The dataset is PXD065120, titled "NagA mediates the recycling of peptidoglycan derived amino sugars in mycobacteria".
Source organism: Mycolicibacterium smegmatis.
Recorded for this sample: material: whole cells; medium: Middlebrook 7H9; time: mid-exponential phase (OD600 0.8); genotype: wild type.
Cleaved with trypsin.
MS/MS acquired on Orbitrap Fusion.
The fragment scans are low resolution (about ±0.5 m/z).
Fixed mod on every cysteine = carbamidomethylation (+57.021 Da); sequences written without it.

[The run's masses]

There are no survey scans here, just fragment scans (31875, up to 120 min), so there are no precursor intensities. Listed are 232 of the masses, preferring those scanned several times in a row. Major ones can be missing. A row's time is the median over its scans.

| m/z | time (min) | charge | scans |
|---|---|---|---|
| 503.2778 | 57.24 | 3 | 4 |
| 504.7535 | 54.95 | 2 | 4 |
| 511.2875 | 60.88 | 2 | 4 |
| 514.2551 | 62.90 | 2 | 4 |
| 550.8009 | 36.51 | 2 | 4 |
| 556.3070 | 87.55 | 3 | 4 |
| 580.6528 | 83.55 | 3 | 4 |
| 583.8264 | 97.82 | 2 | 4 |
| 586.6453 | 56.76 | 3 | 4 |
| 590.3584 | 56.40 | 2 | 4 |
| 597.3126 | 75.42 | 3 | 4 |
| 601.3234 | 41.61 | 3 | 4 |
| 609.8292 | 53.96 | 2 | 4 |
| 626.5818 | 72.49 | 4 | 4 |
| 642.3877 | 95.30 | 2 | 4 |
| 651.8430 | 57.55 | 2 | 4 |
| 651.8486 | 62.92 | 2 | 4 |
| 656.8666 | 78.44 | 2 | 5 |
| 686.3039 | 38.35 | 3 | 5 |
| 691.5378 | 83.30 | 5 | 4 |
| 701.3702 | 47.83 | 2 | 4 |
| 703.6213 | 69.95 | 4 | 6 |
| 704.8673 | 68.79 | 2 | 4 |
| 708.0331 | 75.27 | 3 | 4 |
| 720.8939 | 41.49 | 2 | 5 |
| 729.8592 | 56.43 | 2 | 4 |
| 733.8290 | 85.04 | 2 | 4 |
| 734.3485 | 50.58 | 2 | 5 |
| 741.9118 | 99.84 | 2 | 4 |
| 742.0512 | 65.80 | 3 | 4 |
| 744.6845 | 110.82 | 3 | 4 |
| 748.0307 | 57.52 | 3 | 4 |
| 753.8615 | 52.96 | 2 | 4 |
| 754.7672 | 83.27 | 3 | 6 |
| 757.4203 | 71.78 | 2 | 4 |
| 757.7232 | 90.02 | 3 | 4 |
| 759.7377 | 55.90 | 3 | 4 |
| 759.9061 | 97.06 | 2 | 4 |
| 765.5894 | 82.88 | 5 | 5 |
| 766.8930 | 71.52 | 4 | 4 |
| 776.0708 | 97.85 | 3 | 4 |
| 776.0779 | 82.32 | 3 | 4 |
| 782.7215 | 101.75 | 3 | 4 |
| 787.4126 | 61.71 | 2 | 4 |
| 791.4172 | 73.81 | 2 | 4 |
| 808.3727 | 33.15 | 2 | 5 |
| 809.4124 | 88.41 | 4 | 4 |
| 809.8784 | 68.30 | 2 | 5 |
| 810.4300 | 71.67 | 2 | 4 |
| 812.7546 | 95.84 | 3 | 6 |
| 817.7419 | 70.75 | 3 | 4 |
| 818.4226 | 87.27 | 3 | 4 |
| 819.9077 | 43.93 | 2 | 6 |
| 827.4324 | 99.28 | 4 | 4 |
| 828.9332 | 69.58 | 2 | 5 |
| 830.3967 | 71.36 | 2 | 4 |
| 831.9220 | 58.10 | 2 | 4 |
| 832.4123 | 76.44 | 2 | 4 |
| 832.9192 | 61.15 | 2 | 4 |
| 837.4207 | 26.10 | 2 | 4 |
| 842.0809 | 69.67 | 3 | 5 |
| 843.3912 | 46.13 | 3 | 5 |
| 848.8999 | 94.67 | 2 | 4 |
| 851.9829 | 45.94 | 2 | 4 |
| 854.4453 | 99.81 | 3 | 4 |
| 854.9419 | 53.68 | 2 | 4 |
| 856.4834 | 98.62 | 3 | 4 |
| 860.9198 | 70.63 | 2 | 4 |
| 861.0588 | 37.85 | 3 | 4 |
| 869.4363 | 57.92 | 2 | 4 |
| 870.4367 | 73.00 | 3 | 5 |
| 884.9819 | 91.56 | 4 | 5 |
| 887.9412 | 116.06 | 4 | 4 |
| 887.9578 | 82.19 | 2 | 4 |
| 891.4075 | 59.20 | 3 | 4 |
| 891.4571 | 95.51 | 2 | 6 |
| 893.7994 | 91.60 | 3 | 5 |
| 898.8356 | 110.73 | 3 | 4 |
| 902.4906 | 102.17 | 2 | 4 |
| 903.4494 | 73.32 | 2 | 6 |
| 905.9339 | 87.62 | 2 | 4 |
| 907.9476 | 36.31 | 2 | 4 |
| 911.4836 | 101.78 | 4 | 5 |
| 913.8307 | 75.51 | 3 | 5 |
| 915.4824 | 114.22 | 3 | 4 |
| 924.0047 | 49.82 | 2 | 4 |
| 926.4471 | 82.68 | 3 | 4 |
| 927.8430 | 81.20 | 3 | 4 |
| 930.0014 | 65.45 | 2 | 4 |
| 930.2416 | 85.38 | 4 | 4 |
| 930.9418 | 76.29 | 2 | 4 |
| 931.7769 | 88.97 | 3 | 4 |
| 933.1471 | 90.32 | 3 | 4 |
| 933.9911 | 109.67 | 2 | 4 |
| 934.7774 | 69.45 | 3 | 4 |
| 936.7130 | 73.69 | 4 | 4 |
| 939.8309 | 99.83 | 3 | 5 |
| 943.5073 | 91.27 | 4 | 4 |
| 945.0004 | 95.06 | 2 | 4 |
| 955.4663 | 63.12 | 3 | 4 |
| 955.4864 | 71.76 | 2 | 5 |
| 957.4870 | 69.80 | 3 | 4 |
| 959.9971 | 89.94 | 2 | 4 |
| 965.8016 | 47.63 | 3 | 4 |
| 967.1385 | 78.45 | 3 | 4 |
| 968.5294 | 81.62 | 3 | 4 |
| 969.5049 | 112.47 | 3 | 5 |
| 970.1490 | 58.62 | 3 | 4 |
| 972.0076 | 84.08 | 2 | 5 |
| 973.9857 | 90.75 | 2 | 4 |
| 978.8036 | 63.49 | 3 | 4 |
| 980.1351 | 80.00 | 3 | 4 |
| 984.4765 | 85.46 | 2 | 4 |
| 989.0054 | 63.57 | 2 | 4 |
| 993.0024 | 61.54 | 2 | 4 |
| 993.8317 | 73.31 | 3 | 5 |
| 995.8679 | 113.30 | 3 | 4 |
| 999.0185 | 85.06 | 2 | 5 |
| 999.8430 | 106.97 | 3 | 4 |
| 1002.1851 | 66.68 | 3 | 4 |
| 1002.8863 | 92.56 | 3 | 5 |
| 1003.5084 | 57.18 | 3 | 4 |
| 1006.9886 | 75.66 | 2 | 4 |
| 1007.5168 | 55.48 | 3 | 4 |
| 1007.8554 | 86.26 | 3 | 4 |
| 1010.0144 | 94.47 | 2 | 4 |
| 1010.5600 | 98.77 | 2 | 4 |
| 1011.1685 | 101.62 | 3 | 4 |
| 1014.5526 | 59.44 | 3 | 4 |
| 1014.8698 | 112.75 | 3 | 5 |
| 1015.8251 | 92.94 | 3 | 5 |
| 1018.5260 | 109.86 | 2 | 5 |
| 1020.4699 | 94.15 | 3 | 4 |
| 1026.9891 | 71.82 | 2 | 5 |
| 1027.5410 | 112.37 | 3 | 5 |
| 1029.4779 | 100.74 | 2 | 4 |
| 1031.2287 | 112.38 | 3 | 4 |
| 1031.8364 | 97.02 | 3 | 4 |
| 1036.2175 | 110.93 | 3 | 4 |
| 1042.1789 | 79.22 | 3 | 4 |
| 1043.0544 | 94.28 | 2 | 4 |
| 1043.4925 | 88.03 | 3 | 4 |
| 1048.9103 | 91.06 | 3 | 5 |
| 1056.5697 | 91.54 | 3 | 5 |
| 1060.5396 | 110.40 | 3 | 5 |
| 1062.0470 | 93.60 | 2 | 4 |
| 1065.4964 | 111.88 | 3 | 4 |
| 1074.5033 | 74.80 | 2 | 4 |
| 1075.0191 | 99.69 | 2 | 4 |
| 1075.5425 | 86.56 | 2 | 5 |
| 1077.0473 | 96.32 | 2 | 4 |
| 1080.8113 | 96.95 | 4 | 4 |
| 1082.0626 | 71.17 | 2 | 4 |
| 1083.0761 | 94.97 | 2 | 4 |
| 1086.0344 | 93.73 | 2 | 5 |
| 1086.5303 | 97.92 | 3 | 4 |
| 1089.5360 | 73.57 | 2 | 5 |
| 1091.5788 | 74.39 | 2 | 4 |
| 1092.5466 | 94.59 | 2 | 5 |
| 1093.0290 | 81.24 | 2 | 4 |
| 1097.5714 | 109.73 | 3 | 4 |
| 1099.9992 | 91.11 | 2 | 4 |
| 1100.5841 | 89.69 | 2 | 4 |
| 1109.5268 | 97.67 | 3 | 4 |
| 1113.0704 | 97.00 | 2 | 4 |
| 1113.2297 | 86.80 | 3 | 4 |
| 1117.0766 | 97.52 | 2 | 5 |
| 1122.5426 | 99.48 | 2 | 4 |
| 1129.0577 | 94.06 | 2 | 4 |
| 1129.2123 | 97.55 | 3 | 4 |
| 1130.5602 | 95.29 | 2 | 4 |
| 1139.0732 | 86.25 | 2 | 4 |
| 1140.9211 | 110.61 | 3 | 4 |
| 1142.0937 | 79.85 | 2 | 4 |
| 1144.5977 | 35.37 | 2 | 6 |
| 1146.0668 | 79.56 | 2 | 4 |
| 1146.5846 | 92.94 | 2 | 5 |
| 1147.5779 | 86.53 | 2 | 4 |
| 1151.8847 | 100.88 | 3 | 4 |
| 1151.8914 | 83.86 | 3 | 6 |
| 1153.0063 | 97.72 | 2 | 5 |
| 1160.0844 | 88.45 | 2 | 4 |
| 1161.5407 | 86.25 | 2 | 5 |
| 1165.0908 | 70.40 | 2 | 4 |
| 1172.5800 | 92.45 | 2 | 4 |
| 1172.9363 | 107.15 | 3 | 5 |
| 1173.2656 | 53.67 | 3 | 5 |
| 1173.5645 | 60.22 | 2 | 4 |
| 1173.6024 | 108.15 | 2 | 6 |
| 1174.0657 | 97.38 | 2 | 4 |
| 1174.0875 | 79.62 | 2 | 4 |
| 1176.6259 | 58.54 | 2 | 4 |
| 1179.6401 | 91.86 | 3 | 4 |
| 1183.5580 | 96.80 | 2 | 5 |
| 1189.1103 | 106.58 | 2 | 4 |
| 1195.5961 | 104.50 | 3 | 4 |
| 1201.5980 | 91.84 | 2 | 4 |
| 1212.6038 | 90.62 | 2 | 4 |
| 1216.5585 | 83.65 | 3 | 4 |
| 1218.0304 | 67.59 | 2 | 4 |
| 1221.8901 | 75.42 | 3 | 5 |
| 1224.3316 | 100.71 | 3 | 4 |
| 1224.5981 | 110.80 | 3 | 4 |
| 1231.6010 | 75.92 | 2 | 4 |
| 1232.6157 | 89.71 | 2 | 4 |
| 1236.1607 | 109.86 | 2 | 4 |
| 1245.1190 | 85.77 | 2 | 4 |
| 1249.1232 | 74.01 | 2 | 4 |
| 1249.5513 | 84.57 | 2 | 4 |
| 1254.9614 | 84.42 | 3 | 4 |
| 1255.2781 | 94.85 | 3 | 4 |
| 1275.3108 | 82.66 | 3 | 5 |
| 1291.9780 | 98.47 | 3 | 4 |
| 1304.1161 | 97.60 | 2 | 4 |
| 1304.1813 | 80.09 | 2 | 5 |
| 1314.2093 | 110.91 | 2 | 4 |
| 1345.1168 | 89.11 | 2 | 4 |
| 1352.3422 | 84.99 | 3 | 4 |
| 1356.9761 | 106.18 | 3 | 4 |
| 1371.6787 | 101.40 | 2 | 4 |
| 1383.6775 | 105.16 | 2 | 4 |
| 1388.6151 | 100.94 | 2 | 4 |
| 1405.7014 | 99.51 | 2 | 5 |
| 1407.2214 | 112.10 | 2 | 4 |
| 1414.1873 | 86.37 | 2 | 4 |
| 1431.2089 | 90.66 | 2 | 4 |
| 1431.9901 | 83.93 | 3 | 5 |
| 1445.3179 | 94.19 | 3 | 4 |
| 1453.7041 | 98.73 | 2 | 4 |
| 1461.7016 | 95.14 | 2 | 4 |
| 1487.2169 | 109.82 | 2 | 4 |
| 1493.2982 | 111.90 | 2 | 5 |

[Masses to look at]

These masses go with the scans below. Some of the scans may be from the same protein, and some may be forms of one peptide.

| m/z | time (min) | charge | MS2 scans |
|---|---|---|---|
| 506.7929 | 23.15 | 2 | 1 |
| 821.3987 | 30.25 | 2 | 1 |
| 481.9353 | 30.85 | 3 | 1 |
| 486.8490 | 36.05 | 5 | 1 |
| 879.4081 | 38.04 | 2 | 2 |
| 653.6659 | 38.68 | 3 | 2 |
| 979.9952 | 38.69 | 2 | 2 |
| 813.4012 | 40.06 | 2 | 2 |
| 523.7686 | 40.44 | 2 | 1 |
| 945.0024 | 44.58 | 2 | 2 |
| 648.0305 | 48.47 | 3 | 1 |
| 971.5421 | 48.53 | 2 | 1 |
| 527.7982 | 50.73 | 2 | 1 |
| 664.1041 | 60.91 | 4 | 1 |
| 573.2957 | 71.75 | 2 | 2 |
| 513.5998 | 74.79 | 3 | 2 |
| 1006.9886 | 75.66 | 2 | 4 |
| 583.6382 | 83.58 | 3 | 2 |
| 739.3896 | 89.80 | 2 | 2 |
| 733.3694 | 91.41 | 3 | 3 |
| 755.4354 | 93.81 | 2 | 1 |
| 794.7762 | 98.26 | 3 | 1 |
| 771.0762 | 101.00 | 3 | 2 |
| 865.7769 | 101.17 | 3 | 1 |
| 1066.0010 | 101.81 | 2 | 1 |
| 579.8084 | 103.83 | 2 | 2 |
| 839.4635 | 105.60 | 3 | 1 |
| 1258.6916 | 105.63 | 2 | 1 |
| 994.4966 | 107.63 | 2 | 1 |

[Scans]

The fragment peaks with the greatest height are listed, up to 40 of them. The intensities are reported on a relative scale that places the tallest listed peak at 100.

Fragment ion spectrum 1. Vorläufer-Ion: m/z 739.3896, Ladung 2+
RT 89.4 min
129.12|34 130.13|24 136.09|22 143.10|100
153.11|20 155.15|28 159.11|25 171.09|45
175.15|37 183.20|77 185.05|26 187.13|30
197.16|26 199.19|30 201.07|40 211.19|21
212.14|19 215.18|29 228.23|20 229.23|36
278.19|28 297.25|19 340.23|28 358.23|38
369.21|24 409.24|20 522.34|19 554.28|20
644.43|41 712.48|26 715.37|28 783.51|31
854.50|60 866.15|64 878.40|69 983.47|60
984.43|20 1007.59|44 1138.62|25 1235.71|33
Fragment assignments:
y1-H2O: 129.12
immonium Y: 136.09
a2: 143.10
b2-H2O: 153.11
b2: 171.09
b3-NH3: 211.19
b3: 228.23
y2: 278.19
y4: 554.28
y6: 712.48
y7: 783.51
y8: 854.50
y9: 983.47
y9 iso1: 984.43
Possible identities: {"GIGGPIEAASAYLMK": "very high"}
Protein: Inositol-3-phosphate synthase (ino1, A0R7G6)

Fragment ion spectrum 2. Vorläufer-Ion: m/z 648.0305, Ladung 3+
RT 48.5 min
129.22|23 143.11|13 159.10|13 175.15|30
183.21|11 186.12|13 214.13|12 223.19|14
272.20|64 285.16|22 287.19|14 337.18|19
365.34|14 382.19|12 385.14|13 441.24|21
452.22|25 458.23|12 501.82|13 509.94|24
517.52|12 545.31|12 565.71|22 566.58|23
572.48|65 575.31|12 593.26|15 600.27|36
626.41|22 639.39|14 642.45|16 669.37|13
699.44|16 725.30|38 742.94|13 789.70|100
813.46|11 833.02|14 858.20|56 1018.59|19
Fragment assignments:
b2: 129.22
immonium W: 159.10
y1: 175.15
b4 2+: 183.21
a4: 337.18
b4: 365.34
y3-NH3: 441.24
b9 2+: 452.22
y3: 458.23
b10 2+: 501.82
b11 2+: 565.71
y15 3+: 572.48
b6-H2O: 575.31
b6: 593.26
y5: 600.27
precursor-H2O 3+: 642.45
y6: 699.44
y13 2+: 725.30
b15 2+: 742.94
y14 2+: 789.70
y15 2+: 858.20
Possible identities: {"AGVHEVRPGVQIVAAPWR": "very high"}
Protein: Nuclease SbcCD subunit D (MSMEG_5004, A0R267)

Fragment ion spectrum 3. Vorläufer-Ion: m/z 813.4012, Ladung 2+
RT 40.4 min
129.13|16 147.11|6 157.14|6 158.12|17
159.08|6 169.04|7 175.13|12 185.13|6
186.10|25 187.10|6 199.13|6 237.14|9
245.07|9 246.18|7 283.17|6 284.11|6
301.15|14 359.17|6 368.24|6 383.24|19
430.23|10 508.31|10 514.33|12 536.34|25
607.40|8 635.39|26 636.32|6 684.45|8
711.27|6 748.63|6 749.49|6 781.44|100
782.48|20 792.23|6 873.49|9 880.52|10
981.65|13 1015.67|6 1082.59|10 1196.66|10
Fragment assignments:
y1-H2O: 129.13
y1: 147.11
a2: 158.12
b2-NH3: 169.04
b2: 186.10
y2: 246.18
b3-H2O: 283.17
b3: 301.15
y3: 383.24
b4: 430.23
y4: 514.33
y6: 684.45
y7: 781.44
y7 iso1: 782.48
y8: 880.52
y9: 981.65
y10: 1082.59
y11: 1196.66
Possible identities: {"NADENTTVPGLMHVK": "very high"}
Protein: Inositol-3-phosphate synthase (ino1, A0R7G6)

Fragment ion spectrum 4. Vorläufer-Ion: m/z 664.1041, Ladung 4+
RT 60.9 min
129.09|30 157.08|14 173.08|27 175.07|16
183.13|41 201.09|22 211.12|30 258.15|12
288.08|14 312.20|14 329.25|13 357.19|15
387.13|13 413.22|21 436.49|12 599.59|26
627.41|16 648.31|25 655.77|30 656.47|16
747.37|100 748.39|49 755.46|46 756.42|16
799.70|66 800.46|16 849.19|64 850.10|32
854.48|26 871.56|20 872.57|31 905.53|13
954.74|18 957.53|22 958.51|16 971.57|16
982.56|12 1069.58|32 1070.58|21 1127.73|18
Fragment assignments:
y1-H2O or y2 2+: 157.08
y1: 175.07
b2-H2O: 258.15
y2: 312.20
b3-H2O: 387.13
y3: 413.22
y11 2+: 599.59
y5: 627.41
b6: 648.31
y12 2+: 655.77
b7: 747.37
b7 iso1: 748.39
y7: 755.46
y7 iso1: 756.42
y15 2+: 799.70
y16 2+: 849.19
y8: 854.48
y17 2+: 905.53
b9: 957.53
b9 iso1: 958.51
y9: 982.56
y10: 1069.58
y10 iso1: 1070.58
Possible identities: {"KFEDAGVPIVGDDIKSQVGATITHR": "very high"}
Protein: Inositol-3-phosphate synthase (ino1, A0R7G6)

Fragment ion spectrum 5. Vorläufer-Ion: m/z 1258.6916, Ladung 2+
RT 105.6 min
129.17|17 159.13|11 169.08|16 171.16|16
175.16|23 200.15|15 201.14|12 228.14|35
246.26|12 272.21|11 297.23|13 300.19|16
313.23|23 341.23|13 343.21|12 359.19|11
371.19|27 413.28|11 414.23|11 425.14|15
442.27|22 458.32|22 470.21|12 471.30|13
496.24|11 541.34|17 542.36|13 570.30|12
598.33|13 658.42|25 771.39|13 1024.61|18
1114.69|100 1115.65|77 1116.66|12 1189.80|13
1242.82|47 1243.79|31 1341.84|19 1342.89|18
Fragment assignments:
b2: 171.16
y1: 175.16
a3: 200.15
b3: 228.14
y2: 246.26
a4: 313.23
b4: 341.23
a5: 442.27
y4: 458.32
b5: 470.21
b6: 541.34
a7 or y5-NH3: 570.30
b7: 598.33
y6: 658.42
y7: 771.39
y10: 1114.69
y10 iso1: 1115.65
y11: 1242.82
y11 iso1: 1243.79
y12: 1341.84
y12 iso1: 1342.89
Possible identities: {"VAGLEAGADDYLVKPFVLAELVAR": "very high"}
Protein: Transcriptional regulatory protein PrrA (prrA, A0R407)

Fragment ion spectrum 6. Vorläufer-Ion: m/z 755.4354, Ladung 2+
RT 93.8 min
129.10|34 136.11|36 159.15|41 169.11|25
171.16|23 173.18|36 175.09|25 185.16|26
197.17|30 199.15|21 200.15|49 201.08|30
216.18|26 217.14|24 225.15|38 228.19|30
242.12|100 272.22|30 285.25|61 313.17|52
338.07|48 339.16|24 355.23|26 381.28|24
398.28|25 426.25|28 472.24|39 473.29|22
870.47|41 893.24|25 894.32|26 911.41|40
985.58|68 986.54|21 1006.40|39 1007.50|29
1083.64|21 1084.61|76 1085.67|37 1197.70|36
Fragment assignments:
b2: 129.10
y1: 175.09
b3: 200.15
y2: 272.22
a4: 285.25
b4: 313.17
a5: 398.28
b5: 426.25
y4: 472.24
y8: 870.47
y9: 985.58
y9 iso1: 986.54
y10: 1084.61
y10 iso1: 1085.67
y11: 1197.70
Possible identities: {"AGALLVDIGIDTVPR": "very high"}
Protein: Methionine synthase, vitamin-B12 independent (MSMEG_2359, A0QUW4)

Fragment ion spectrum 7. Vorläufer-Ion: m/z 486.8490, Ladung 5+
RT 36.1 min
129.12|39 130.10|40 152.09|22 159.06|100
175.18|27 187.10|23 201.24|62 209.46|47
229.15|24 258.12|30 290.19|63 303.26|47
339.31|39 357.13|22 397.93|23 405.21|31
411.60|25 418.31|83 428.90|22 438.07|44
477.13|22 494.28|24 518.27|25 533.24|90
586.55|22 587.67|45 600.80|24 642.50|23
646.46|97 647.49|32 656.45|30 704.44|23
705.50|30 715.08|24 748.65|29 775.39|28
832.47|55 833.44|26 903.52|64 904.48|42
Fragment assignments:
y1-H2O: 129.12
y2 2+: 152.09
immonium W: 159.06
a2: 201.24
b2: 229.15
y2: 303.26
y3: 418.31
b13 3+: 477.13
y4: 533.24
y5 or b12 2+: 646.46
b13 2+: 715.08
y13 2+: 748.65
y6: 832.47
y6 iso1: 833.44
y7: 903.52
y7 iso1: 904.48
Possible identities: {"VEDKNVHIGPSDHVAWLDDRK": "very high"}
Protein: Inositol-3-phosphate synthase (ino1, A0R7G6)

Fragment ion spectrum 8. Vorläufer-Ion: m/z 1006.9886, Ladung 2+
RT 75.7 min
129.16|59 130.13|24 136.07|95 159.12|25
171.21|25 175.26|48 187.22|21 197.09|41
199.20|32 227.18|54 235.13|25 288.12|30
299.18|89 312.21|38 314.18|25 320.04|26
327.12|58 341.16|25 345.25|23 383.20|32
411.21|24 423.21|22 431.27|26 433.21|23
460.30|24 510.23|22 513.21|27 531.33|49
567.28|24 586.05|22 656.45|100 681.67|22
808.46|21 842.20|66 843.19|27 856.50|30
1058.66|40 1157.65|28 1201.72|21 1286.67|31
Fragment assignments:
y1-H2O: 129.16
a2: 299.18
b2: 327.12
y3: 345.25
y4: 460.30
b4: 513.21
y6: 656.45
y15 2+: 808.46
y8: 856.50
y10: 1058.66
y11: 1157.65
y12: 1286.67
Possible identities: {"YYADTIEVSDAEPVDVVK": "very high"}
Protein: Inositol-3-phosphate synthase (ino1, A0R7G6)

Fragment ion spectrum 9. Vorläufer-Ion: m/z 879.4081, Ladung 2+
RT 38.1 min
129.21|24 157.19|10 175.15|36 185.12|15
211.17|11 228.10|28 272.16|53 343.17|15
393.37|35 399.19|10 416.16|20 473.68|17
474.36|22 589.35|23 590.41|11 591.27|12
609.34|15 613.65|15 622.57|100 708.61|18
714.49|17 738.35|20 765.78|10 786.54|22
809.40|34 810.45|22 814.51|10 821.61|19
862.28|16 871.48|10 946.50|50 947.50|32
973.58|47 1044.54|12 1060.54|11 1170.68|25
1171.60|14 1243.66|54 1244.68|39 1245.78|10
Fragment assignments:
y1-H2O: 157.19
y1: 175.15
b2-NH3: 211.17
b2: 228.10
b3: 343.17
y3: 393.37
y8 2+: 473.68
y5-H2O: 591.27
y5: 609.34
y11 2+: 622.57
y13 2+: 708.61
y6: 738.35
y14 2+: 765.78
y7: 809.40
y7 iso1: 810.45
y8: 946.50
y8 iso1: 947.50
y11: 1243.66
y11 iso1: 1244.68
Possible identities: {"VQDGDPSIHAETDAFR": "very high"}
Protein: Cytosine deaminase (MSMEI_4569, I7GCP7)

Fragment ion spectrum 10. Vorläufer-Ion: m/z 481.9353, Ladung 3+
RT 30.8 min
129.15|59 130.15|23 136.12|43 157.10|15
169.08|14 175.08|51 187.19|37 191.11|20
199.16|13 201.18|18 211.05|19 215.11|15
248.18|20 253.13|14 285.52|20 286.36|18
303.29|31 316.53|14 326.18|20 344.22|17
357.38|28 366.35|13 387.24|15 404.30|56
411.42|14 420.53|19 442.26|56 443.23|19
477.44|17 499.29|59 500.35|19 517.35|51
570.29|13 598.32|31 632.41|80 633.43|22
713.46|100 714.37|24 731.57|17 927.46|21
Fragment assignments:
y1-H2O: 157.10
y1: 175.08
b2-NH3: 211.05
y2: 303.29
b7 2+ or y6-H2O 2+: 357.38
y6 2+: 366.35
y3-NH3: 387.24
y3: 404.30
b4: 442.26
b4 iso1: 443.23
b5: 499.29
y4: 517.35
b6: 598.32
y5: 632.41
y5 iso1: 633.43
b7: 713.46
b7 iso1: 714.37
y6: 731.57
b9: 927.46
Possible identities: {"ARVN[Deamidated]GVDVDLTKR": "very high"}
Protein: Transcriptional regulatory protein PrrA (prrA, A0R407)

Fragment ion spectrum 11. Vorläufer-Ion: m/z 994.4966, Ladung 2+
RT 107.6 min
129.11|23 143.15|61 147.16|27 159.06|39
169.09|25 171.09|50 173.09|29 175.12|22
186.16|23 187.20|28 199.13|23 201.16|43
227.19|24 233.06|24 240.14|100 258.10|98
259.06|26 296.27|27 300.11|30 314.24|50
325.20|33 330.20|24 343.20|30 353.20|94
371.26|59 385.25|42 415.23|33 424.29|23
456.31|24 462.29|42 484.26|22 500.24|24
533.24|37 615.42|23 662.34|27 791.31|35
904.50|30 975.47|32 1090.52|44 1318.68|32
Fragment assignments:
y1-H2O: 129.11
a2: 143.15
y1: 147.16
immonium W: 159.06
b2: 171.09
b3-H2O: 240.14
b3: 258.10
b4-H2O: 353.20
b4: 371.26
a5: 456.31
y3: 462.29
b5: 484.26
y4: 533.24
y5: 662.34
y6: 791.31
y7: 904.50
y8: 975.47
y9: 1090.52
y11: 1318.68
Possible identities: {"AVSLLGEDLDALEEAWEK": "very high"}
Protein: Methionine synthase, vitamin-B12 independent (MSMEG_2359, A0QUW4)

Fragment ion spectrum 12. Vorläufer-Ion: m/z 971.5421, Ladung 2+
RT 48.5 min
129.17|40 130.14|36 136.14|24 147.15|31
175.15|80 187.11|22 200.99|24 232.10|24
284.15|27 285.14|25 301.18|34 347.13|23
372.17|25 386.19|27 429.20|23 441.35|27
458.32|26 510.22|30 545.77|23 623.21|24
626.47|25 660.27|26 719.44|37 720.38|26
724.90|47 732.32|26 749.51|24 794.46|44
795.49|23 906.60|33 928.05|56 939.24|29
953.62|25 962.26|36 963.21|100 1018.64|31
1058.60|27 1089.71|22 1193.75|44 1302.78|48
The same neutral mass as scan 2, at another charge and at about the same time. Shared peaks include scan 2's b2, y1, y3 and y13 2+.
Fragment assignments:
b2: 129.17
y1: 175.15
b4-H2O: 347.13
y3-NH3: 441.35
y3: 458.32
y13 2+: 724.90
b7-NH3: 732.32
b7: 749.51
y7-H2O: 794.46
y7-H2O iso1: 795.49
precursor-H2O 2+: 962.26
y11: 1193.75
Possible identities: {"AGVHEVRPGVQIVAAPWR": "high"}
Protein: Nuclease SbcCD subunit D (MSMEG_5004, A0R267)

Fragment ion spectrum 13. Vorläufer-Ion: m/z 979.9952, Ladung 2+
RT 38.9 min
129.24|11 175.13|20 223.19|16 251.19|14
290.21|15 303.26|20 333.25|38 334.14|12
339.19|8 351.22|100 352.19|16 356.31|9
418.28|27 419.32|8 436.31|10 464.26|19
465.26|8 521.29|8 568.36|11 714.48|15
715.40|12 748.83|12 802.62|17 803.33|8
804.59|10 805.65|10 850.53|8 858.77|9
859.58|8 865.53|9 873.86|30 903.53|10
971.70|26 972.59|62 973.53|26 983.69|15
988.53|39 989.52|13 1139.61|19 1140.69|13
Compared with scan 7, this peptide measures about 471.23 Da lighter. Shared peaks include that scan's y2, y3 and y7.
Fragment assignments:
y2: 303.26
b3-H2O: 333.25
b3: 351.22
b3 iso1: 352.19
y3: 418.28
y3 iso1: 419.32
a4: 436.31
b4: 464.26
b4 iso1: 465.26
b5: 521.29
b8-NH3: 803.33
y7: 903.53
y9: 1139.61
y9 iso1: 1140.69
Possible identities: {"NVHIGPSDHVAWLDDRK": "very high"}
Protein: Inositol-3-phosphate synthase (ino1, A0R7G6)

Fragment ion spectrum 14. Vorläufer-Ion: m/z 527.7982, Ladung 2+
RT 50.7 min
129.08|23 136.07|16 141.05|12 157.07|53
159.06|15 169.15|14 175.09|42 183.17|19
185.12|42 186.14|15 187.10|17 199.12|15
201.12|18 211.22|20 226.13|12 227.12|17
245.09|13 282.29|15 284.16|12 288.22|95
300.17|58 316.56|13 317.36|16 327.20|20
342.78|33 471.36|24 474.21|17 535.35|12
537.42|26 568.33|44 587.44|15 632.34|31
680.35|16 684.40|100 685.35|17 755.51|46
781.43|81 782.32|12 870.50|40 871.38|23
Fragment assignments:
a2 or y1-H2O: 157.07
y1: 175.09
b2: 185.12
y2: 288.22
b3: 300.17
y6 2+: 342.78
y9 2+: 471.36
y4: 474.21
y5: 587.44
y6: 684.40
y6 iso1: 685.35
y7: 755.51
y8: 870.50
y8 iso1: 871.38
Possible identities: {"LADAPIADLR": "very high"}
Protein: Uncharacterized protein (MSMEI_5574, I7GFN8)

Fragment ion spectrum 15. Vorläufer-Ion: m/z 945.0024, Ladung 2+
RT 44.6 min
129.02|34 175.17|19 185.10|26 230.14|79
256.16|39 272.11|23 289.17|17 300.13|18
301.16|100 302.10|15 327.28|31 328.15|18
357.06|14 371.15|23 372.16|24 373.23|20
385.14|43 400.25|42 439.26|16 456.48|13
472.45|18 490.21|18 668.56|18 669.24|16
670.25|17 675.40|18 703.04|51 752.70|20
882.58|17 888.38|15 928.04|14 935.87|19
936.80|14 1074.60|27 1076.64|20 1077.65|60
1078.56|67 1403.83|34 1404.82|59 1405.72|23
Fragment assignments:
b2: 230.14
b3: 301.16
a4: 372.16
b4: 400.25
y4: 490.21
y6: 675.40
precursor-H2O 2+: 935.87
y11: 1074.60
Possible identities: {"TQAVTSNLSGALAGKVEDK": "high"}
Protein: Inositol-3-phosphate synthase (ino1, A0R7G6)

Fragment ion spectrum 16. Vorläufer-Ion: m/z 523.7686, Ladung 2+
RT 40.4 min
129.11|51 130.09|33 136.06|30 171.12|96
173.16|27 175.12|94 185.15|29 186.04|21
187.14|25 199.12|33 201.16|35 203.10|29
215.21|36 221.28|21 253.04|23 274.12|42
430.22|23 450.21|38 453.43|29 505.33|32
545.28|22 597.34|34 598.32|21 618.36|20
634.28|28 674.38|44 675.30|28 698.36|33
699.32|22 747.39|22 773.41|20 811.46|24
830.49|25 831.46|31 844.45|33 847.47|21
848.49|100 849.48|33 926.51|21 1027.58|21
Fragment assignments:
y1 or a2: 175.12
b2-H2O: 185.15
b2: 203.10
b3: 274.12
y4: 430.22
y5: 545.28
y6: 674.38
y7: 773.41
y8: 844.45
Possible identities: {"MAAVEDALAR": "very high"}
Protein: Nuclease SbcCD subunit D (MSMEG_5004, A0R267)

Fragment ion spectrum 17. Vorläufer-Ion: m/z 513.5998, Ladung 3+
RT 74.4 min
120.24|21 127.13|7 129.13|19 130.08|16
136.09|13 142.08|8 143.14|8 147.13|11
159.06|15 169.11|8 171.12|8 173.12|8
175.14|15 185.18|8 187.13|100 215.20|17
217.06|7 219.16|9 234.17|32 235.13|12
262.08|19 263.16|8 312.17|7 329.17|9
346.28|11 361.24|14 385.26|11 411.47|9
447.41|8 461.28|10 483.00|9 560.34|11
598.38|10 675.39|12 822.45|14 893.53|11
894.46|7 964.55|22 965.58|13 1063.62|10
Fragment assignments:
immonium F: 120.24
y1-H2O: 129.13
y1: 147.13
a2: 187.13
b2: 215.20
b3-NH3: 312.17
b3: 329.17
y3: 346.28
y8 2+: 447.41
y4: 461.28
y9 2+: 483.00
y5: 560.34
y6: 675.39
y7: 822.45
y8: 893.53
y8 iso1: 894.46
y9: 964.55
y9 iso1: 965.58
y10: 1063.62
Possible identities: {"DVNFVAAFDVDAKK": "very high"}
Protein: Inositol-3-phosphate synthase (ino1, A0R7G6)

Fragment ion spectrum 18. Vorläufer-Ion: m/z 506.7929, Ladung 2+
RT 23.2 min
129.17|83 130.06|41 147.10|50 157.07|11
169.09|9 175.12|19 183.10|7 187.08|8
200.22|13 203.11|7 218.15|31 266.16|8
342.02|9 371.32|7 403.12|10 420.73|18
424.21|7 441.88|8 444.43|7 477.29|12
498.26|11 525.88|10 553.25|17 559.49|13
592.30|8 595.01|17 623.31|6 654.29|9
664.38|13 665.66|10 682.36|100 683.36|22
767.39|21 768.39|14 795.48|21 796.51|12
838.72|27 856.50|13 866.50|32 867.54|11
Fragment assignments:
a1: 129.17
y1: 147.10
y2-H2O: 200.22
y2: 218.15
y7-H2O 2+: 371.32
b4: 424.21
b5: 553.25
b6-H2O: 664.38
b6: 682.36
b6 iso1: 683.36
b7: 795.48
b7 iso1: 796.51
y8: 856.50
b8: 866.50
b8 iso1: 867.54
Possible identities: {"RPAVEEIAK": "very high"}
Protein: Methionine synthase, vitamin-B12 independent (MSMEG_2359, A0QUW4)

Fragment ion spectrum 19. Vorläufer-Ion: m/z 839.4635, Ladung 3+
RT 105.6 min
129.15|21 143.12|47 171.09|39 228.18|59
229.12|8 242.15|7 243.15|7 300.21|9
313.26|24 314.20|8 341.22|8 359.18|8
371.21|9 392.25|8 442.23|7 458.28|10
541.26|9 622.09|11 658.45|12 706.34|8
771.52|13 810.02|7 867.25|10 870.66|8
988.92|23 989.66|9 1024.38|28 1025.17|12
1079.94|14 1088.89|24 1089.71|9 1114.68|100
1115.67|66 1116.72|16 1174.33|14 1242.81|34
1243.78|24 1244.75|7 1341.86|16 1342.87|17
The same neutral mass as scan 5, at another charge and at about the same time. Recurring here: scan 5's b4, b6, y4, y6, y7, y10, y11 and y12.
Fragment assignments:
a2: 143.12
b2: 171.09
b3: 228.18
a4: 313.26
b4: 341.22
y4: 458.28
b6: 541.26
y11 2+: 622.09
y6: 658.45
y7: 771.52
y15 2+: 867.25
y8: 870.66
y18 2+: 988.92
y19 2+: 1024.38
y20 2+: 1088.89
y10: 1114.68
y10 iso1: 1115.67
y11: 1242.81
y11 iso1: 1243.78
y12: 1341.86
Possible identities: {"VAGLEAGADDYLVKPFVLAELVAR": "very high"}
Protein: Transcriptional regulatory protein PrrA (prrA, A0R407)

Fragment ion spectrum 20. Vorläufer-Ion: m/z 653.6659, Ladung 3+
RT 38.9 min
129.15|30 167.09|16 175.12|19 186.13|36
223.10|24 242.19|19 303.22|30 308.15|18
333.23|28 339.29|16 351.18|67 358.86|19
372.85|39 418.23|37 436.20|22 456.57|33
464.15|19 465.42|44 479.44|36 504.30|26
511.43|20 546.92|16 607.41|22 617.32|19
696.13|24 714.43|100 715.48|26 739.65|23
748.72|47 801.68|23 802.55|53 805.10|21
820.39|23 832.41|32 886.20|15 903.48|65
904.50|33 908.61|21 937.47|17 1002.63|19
Same neutral mass as scan 13, in a different charge state and at about the same time. Shared peaks include that scan's b3, b4, y2, y3 and y7.
Fragment assignments:
y1-H2O: 129.15
a2: 186.13
y2: 303.22
b3-H2O: 333.23
b3: 351.18
y3: 418.23
b4: 464.15
b9 2+: 479.44
b5-NH3: 504.30
y13 2+: 748.72
y14 2+: 805.10
b8: 820.39
y6: 832.41
y7: 903.48
y7 iso1: 904.50
y8: 1002.63
Possible identities: {"NVHIGPSDHVAWLDDRK": "very high"}
Protein: Inositol-3-phosphate synthase (ino1, A0R7G6)

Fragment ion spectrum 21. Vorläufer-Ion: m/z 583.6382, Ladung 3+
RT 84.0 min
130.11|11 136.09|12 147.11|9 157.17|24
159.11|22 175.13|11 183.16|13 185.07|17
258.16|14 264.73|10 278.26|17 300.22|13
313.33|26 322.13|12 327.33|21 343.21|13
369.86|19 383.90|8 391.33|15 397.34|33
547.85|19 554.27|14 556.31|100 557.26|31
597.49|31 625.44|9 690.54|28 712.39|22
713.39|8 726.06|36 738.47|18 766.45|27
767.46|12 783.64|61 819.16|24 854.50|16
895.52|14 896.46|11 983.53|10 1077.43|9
Relative to scan 1, this peptide measures about 271.13 Da heavier. The peaks in common include scan 1's y2, y4, y6, y7, y8 and y9.
Fragment assignments:
y1-NH3: 130.11
immonium Y: 136.09
y1: 147.11
y2: 278.26
y5 2+: 313.33
b7 2+: 327.33
b8 2+: 383.90
y3: 391.33
y4: 554.27
b6: 556.31
b6 iso1: 557.26
y11 2+: 597.49
y5: 625.44
y6: 712.39
y6 iso1: 713.39
b8: 766.45
b8 iso1: 767.46
y7: 783.64
y8: 854.50
b9: 895.52
y9: 983.53
Possible identities: {"DRGIGGPIEAASAYLMK": "very high"}
Protein: Inositol-3-phosphate synthase (ino1, A0R7G6)

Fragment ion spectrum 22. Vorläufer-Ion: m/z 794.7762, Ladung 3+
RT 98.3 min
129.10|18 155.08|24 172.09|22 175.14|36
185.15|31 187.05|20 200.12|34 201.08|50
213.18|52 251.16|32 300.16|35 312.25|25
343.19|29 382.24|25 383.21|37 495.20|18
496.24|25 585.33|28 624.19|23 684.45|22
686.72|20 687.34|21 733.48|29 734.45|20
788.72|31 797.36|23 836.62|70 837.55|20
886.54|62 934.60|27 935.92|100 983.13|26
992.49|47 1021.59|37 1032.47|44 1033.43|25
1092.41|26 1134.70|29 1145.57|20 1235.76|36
Fragment assignments:
a2 or y3 2+: 172.09
y1: 175.14
b2: 200.12
y3: 343.19
b4-H2O: 382.24
b4-NH3: 383.21
b5-H2O: 495.20
b5-NH3 or y13 3+: 496.24
y5: 585.33
y17 3+: 624.19
y6: 684.45
y12 2+: 687.34
precursor-H2O 3+: 788.72
y7: 797.36
y15 2+: 836.62
y8: 934.60
y17 2+: 935.92
y18-H2O 2+: 983.13
y18 2+ or b10-H2O: 992.49
y9: 1021.59
y20 2+: 1092.41
y10: 1134.70
y11: 1235.76
Possible identities: {"QAAEIVVGELHTLSHLVELPAR": "very high"}
Protein: Methionine synthase, vitamin-B12 independent (MSMEG_2359, A0QUW4)

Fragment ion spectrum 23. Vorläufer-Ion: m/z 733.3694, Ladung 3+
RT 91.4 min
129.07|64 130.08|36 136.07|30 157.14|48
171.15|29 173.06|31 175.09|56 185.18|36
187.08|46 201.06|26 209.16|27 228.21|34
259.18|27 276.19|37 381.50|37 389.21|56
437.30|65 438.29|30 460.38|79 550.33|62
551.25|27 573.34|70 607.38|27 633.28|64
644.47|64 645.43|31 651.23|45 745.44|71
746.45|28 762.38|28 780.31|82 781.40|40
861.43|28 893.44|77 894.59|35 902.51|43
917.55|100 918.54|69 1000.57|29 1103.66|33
Fragment assignments:
y1-H2O: 157.14
y1: 175.09
b2: 209.16
y2-NH3: 259.18
y2: 276.19
y3: 389.21
b4: 437.30
y4: 460.38
b5: 550.33
b5 iso1: 551.25
y5: 573.34
b6-H2O: 633.28
y6: 644.47
y6 iso1: 645.43
b6: 651.23
y7: 745.44
y7 iso1: 746.45
b7-H2O: 762.38
b7: 780.31
b7 iso1: 781.40
b8: 893.44
b8 iso1: 894.59
y9: 917.55
y9 iso1: 918.54
y11: 1103.66
Possible identities: {"HADLLTELSDGEGDTALALTR": "very high"}
Protein: Uncharacterized protein (MSMEI_5574, I7GFN8)

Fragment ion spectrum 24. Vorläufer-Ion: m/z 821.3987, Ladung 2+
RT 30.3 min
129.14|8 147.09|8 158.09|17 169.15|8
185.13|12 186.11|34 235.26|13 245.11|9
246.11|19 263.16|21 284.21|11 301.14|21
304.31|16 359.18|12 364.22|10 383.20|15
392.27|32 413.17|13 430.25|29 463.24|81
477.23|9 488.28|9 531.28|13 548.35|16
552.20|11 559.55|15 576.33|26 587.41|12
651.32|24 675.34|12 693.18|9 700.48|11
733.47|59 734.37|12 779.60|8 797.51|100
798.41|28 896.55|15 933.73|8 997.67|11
Relative to scan 3, this peptide measures about 15.99 Da heavier. Recurring here: scan 3's b2, b3, b4, y1, y2 and y3. Shifted by that mass: scan 3's y6 to 700.48, y7 to 797.51, y8 to 896.55, y9 to 997.67.
Fragment assignments:
y1-H2O: 129.14
y1: 147.09
a2: 158.09
b2-NH3: 169.15
b2: 186.11
y2: 246.11
b3-NH3: 284.21
b3: 301.14
y3: 383.20
b4-NH3: 413.17
b4: 430.25
y6: 700.48
y7: 797.51
y7 iso1: 798.41
y8: 896.55
y9: 997.67
Possible identities: {"NADENTTVPGLM[Oxidation]HVK": "very high"}
Protein: Inositol-3-phosphate synthase (ino1, A0R7G6)

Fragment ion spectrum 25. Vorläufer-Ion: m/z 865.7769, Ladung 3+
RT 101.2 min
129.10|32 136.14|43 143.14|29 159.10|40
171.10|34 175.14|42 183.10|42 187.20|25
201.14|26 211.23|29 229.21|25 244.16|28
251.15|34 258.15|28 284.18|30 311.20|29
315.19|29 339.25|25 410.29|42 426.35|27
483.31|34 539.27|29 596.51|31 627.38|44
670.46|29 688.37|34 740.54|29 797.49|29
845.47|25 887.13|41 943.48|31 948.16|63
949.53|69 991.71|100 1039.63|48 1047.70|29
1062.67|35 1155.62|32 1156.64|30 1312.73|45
Fragment assignments:
a2: 143.14
b2: 171.10
y1: 175.14
b3: 258.15
y3: 426.35
y4: 483.31
y6: 627.38
y7: 740.54
y20 2+: 991.71
y10: 1039.63
y13: 1312.73
Possible identities: {"GLSEGGIPIGAALFSADGELLGSGHNR": "high"}
Protein: Cytosine deaminase (MSMEI_4569, I7GCP7)

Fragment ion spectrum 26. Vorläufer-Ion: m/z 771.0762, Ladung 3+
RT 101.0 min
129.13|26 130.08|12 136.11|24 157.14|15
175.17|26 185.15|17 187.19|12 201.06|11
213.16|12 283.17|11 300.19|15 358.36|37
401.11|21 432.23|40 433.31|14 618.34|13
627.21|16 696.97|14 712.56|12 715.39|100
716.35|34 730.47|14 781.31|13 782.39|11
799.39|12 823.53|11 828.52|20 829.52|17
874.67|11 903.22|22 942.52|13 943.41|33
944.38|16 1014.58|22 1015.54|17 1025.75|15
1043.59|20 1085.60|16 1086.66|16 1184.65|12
Fragment assignments:
y1-H2O: 157.14
y1: 175.17
y7 2+: 358.36
y4: 432.23
y4 iso1: 433.31
y6: 618.34
y7: 715.39
y7 iso1: 716.35
b16 2+: 799.39
y8: 828.52
a10: 942.52
y9: 943.41
y9 iso1: 944.38
y10: 1014.58
y10 iso1: 1015.54
b11: 1085.60
b12: 1184.65
Possible identities: {"SKAPTSDLIGDVLADLPADGVTR": "high"}
Protein: Nuclease SbcCD subunit D (MSMEG_5004, A0R267)

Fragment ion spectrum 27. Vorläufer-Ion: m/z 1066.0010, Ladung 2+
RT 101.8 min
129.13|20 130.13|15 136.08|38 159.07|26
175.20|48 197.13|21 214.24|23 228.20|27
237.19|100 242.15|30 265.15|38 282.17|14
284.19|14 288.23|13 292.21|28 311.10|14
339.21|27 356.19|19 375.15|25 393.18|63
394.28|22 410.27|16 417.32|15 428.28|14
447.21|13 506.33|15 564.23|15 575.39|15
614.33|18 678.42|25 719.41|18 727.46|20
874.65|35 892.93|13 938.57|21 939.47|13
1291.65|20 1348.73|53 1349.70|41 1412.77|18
Fragment assignments:
immonium Y: 136.08
y1: 175.20
a2: 237.19
b2: 265.15
b3-H2O: 375.15
b3: 393.18
b3 iso1: 394.28
y3: 417.32
b4: 506.33
y4: 564.23
y5: 678.42
b6: 719.41
y7: 938.57
y7 iso1: 939.47
y12: 1412.77
Possible identities: {"TYQLNVGGNMDFLNM[Oxidation]LER": "very high"}
Protein: Inositol-3-phosphate synthase (ino1, A0R7G6)

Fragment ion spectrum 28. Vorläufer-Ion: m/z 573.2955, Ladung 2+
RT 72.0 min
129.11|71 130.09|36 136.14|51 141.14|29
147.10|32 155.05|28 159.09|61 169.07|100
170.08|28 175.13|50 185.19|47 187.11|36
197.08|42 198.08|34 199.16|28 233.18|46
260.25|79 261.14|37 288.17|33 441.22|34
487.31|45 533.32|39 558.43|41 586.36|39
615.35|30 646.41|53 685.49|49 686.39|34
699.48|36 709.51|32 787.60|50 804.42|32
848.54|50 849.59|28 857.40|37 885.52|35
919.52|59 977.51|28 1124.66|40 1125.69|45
Fragment assignments:
y1-H2O: 129.11
y1: 147.10
immonium W: 159.09
b2: 185.19
y5: 533.32
y6: 646.41
b7: 787.60
Possible identities: {"LAWELSSDPK": "high"}
Protein: Transcriptional regulatory protein (MSMEI_3971, I7GCT3)

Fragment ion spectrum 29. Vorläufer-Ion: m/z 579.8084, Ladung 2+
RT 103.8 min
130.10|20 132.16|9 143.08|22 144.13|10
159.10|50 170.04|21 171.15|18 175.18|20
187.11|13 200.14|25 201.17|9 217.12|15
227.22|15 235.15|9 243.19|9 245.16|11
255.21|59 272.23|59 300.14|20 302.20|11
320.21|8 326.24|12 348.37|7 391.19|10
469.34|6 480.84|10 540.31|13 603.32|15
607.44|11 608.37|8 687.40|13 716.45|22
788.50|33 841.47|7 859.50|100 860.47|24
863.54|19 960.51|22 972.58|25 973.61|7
Fragment assignments:
y1: 175.18
a2: 272.23
b2: 300.14
y3: 469.34
y4: 540.31
y5: 687.40
y6: 788.50
y7-H2O: 841.47
y7: 859.50
y7 iso1: 860.47
y8: 972.58
y8 iso1: 973.61
Possible identities: {"WLATFAFFR": "very high"}
Protein: Uncharacterized protein (MSMEI_5574, I7GFN8)

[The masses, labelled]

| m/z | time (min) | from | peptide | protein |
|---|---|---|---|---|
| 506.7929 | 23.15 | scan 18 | RPAVEEIAK | Methionine synthase, vitamin-B12 independent (A0QUW4) |
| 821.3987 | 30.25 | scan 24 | NADENTTVPGLM[Oxidation]HVK | ino1 |
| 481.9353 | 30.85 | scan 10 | ARVN[Deamidated]GVDVDLTKR | prrA |
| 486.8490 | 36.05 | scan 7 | VEDKNVHIGPSDHVAWLDDRK | ino1 |
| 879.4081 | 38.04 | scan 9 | VQDGDPSIHAETDAFR | Cytosine deaminase (I7GCP7) |
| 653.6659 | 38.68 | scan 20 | NVHIGPSDHVAWLDDRK | ino1 |
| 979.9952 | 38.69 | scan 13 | NVHIGPSDHVAWLDDRK | ino1 |
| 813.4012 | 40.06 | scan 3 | NADENTTVPGLMHVK | ino1 |
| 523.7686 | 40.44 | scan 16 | MAAVEDALAR | Nuclease SbcCD subunit D (A0R267) |
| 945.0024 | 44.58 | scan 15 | TQAVTSNLSGALAGKVEDK | ino1 |
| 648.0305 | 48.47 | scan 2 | AGVHEVRPGVQIVAAPWR | Nuclease SbcCD subunit D (A0R267) |
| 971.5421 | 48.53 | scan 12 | AGVHEVRPGVQIVAAPWR | Nuclease SbcCD subunit D (A0R267) |
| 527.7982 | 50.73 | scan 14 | LADAPIADLR | Uncharacterized protein (I7GFN8) |
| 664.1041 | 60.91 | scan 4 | KFEDAGVPIVGDDIKSQVGATITHR | ino1 |
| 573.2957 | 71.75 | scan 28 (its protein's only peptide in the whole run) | LAWELSSDPK | Transcriptional regulatory protein (I7GCT3) (rests on one peptide) |
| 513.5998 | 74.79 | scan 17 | DVNFVAAFDVDAKK | ino1 |
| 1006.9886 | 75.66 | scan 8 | YYADTIEVSDAEPVDVVK | ino1 |
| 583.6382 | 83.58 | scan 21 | DRGIGGPIEAASAYLMK | ino1 |
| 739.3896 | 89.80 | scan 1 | GIGGPIEAASAYLMK | ino1 |
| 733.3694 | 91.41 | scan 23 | HADLLTELSDGEGDTALALTR | Uncharacterized protein (I7GFN8) |
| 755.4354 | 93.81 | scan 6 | AGALLVDIGIDTVPR | Methionine synthase, vitamin-B12 independent (A0QUW4) |
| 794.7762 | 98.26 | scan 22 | QAAEIVVGELHTLSHLVELPAR | Methionine synthase, vitamin-B12 independent (A0QUW4) |
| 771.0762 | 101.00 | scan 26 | SKAPTSDLIGDVLADLPADGVTR | Nuclease SbcCD subunit D (A0R267) |
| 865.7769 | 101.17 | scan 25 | GLSEGGIPIGAALFSADGELLGSGHNR | Cytosine deaminase (I7GCP7) |
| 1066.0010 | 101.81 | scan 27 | TYQLNVGGNMDFLNM[Oxidation]LER | ino1 |
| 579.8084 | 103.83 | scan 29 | WLATFAFFR | Uncharacterized protein (I7GFN8) |
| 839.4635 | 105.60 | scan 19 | VAGLEAGADDYLVKPFVLAELVAR | prrA |
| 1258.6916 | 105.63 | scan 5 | VAGLEAGADDYLVKPFVLAELVAR | prrA |
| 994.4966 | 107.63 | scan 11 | AVSLLGEDLDALEEAWEK | Methionine synthase, vitamin-B12 independent (A0QUW4) |

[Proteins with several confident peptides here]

- Scans 1, 3, 4, 7, 8, 13, 15, 17, 20, 21, 24 and 27: 10 peptides of Inositol-3-phosphate synthase (ino1, A0R7G6). These scans cover residues 31-45, 53-66, 107-124, 177-201, 217-234, 245-280 and 326-342 of its 363 residues.
- Scans 2, 12, 16 and 26: 3 peptides of Nuclease SbcCD subunit D (MSMEG_5004, A0R267). These scans cover residues 115-155 and 178-187 of its 384 residues.
- Scans 5, 10 and 19: 2 peptides of Transcriptional regulatory protein PrrA (prrA, A0R407). These scans cover residues 98-121 and 154-166 of its 236 residues.
- Scans 6, 11, 18 and 22: 4 peptides of Methionine synthase, vitamin-B12 independent (MSMEG_2359, A0QUW4). These scans cover residues 20-41, 51-65, 80-97 and 271-279 of its 336 residues.
- Scans 9 and 25: 2 peptides of Cytosine deaminase (MSMEI_4569, I7GCP7). These scans cover residues 25-51 and 53-68 of its 154 residues.
- Scans 14, 23 and 29: 3 peptides of Uncharacterized protein (MSMEI_5574, I7GFN8). These scans cover residues 77-97, 100-109 and 336-344 of its 412 residues.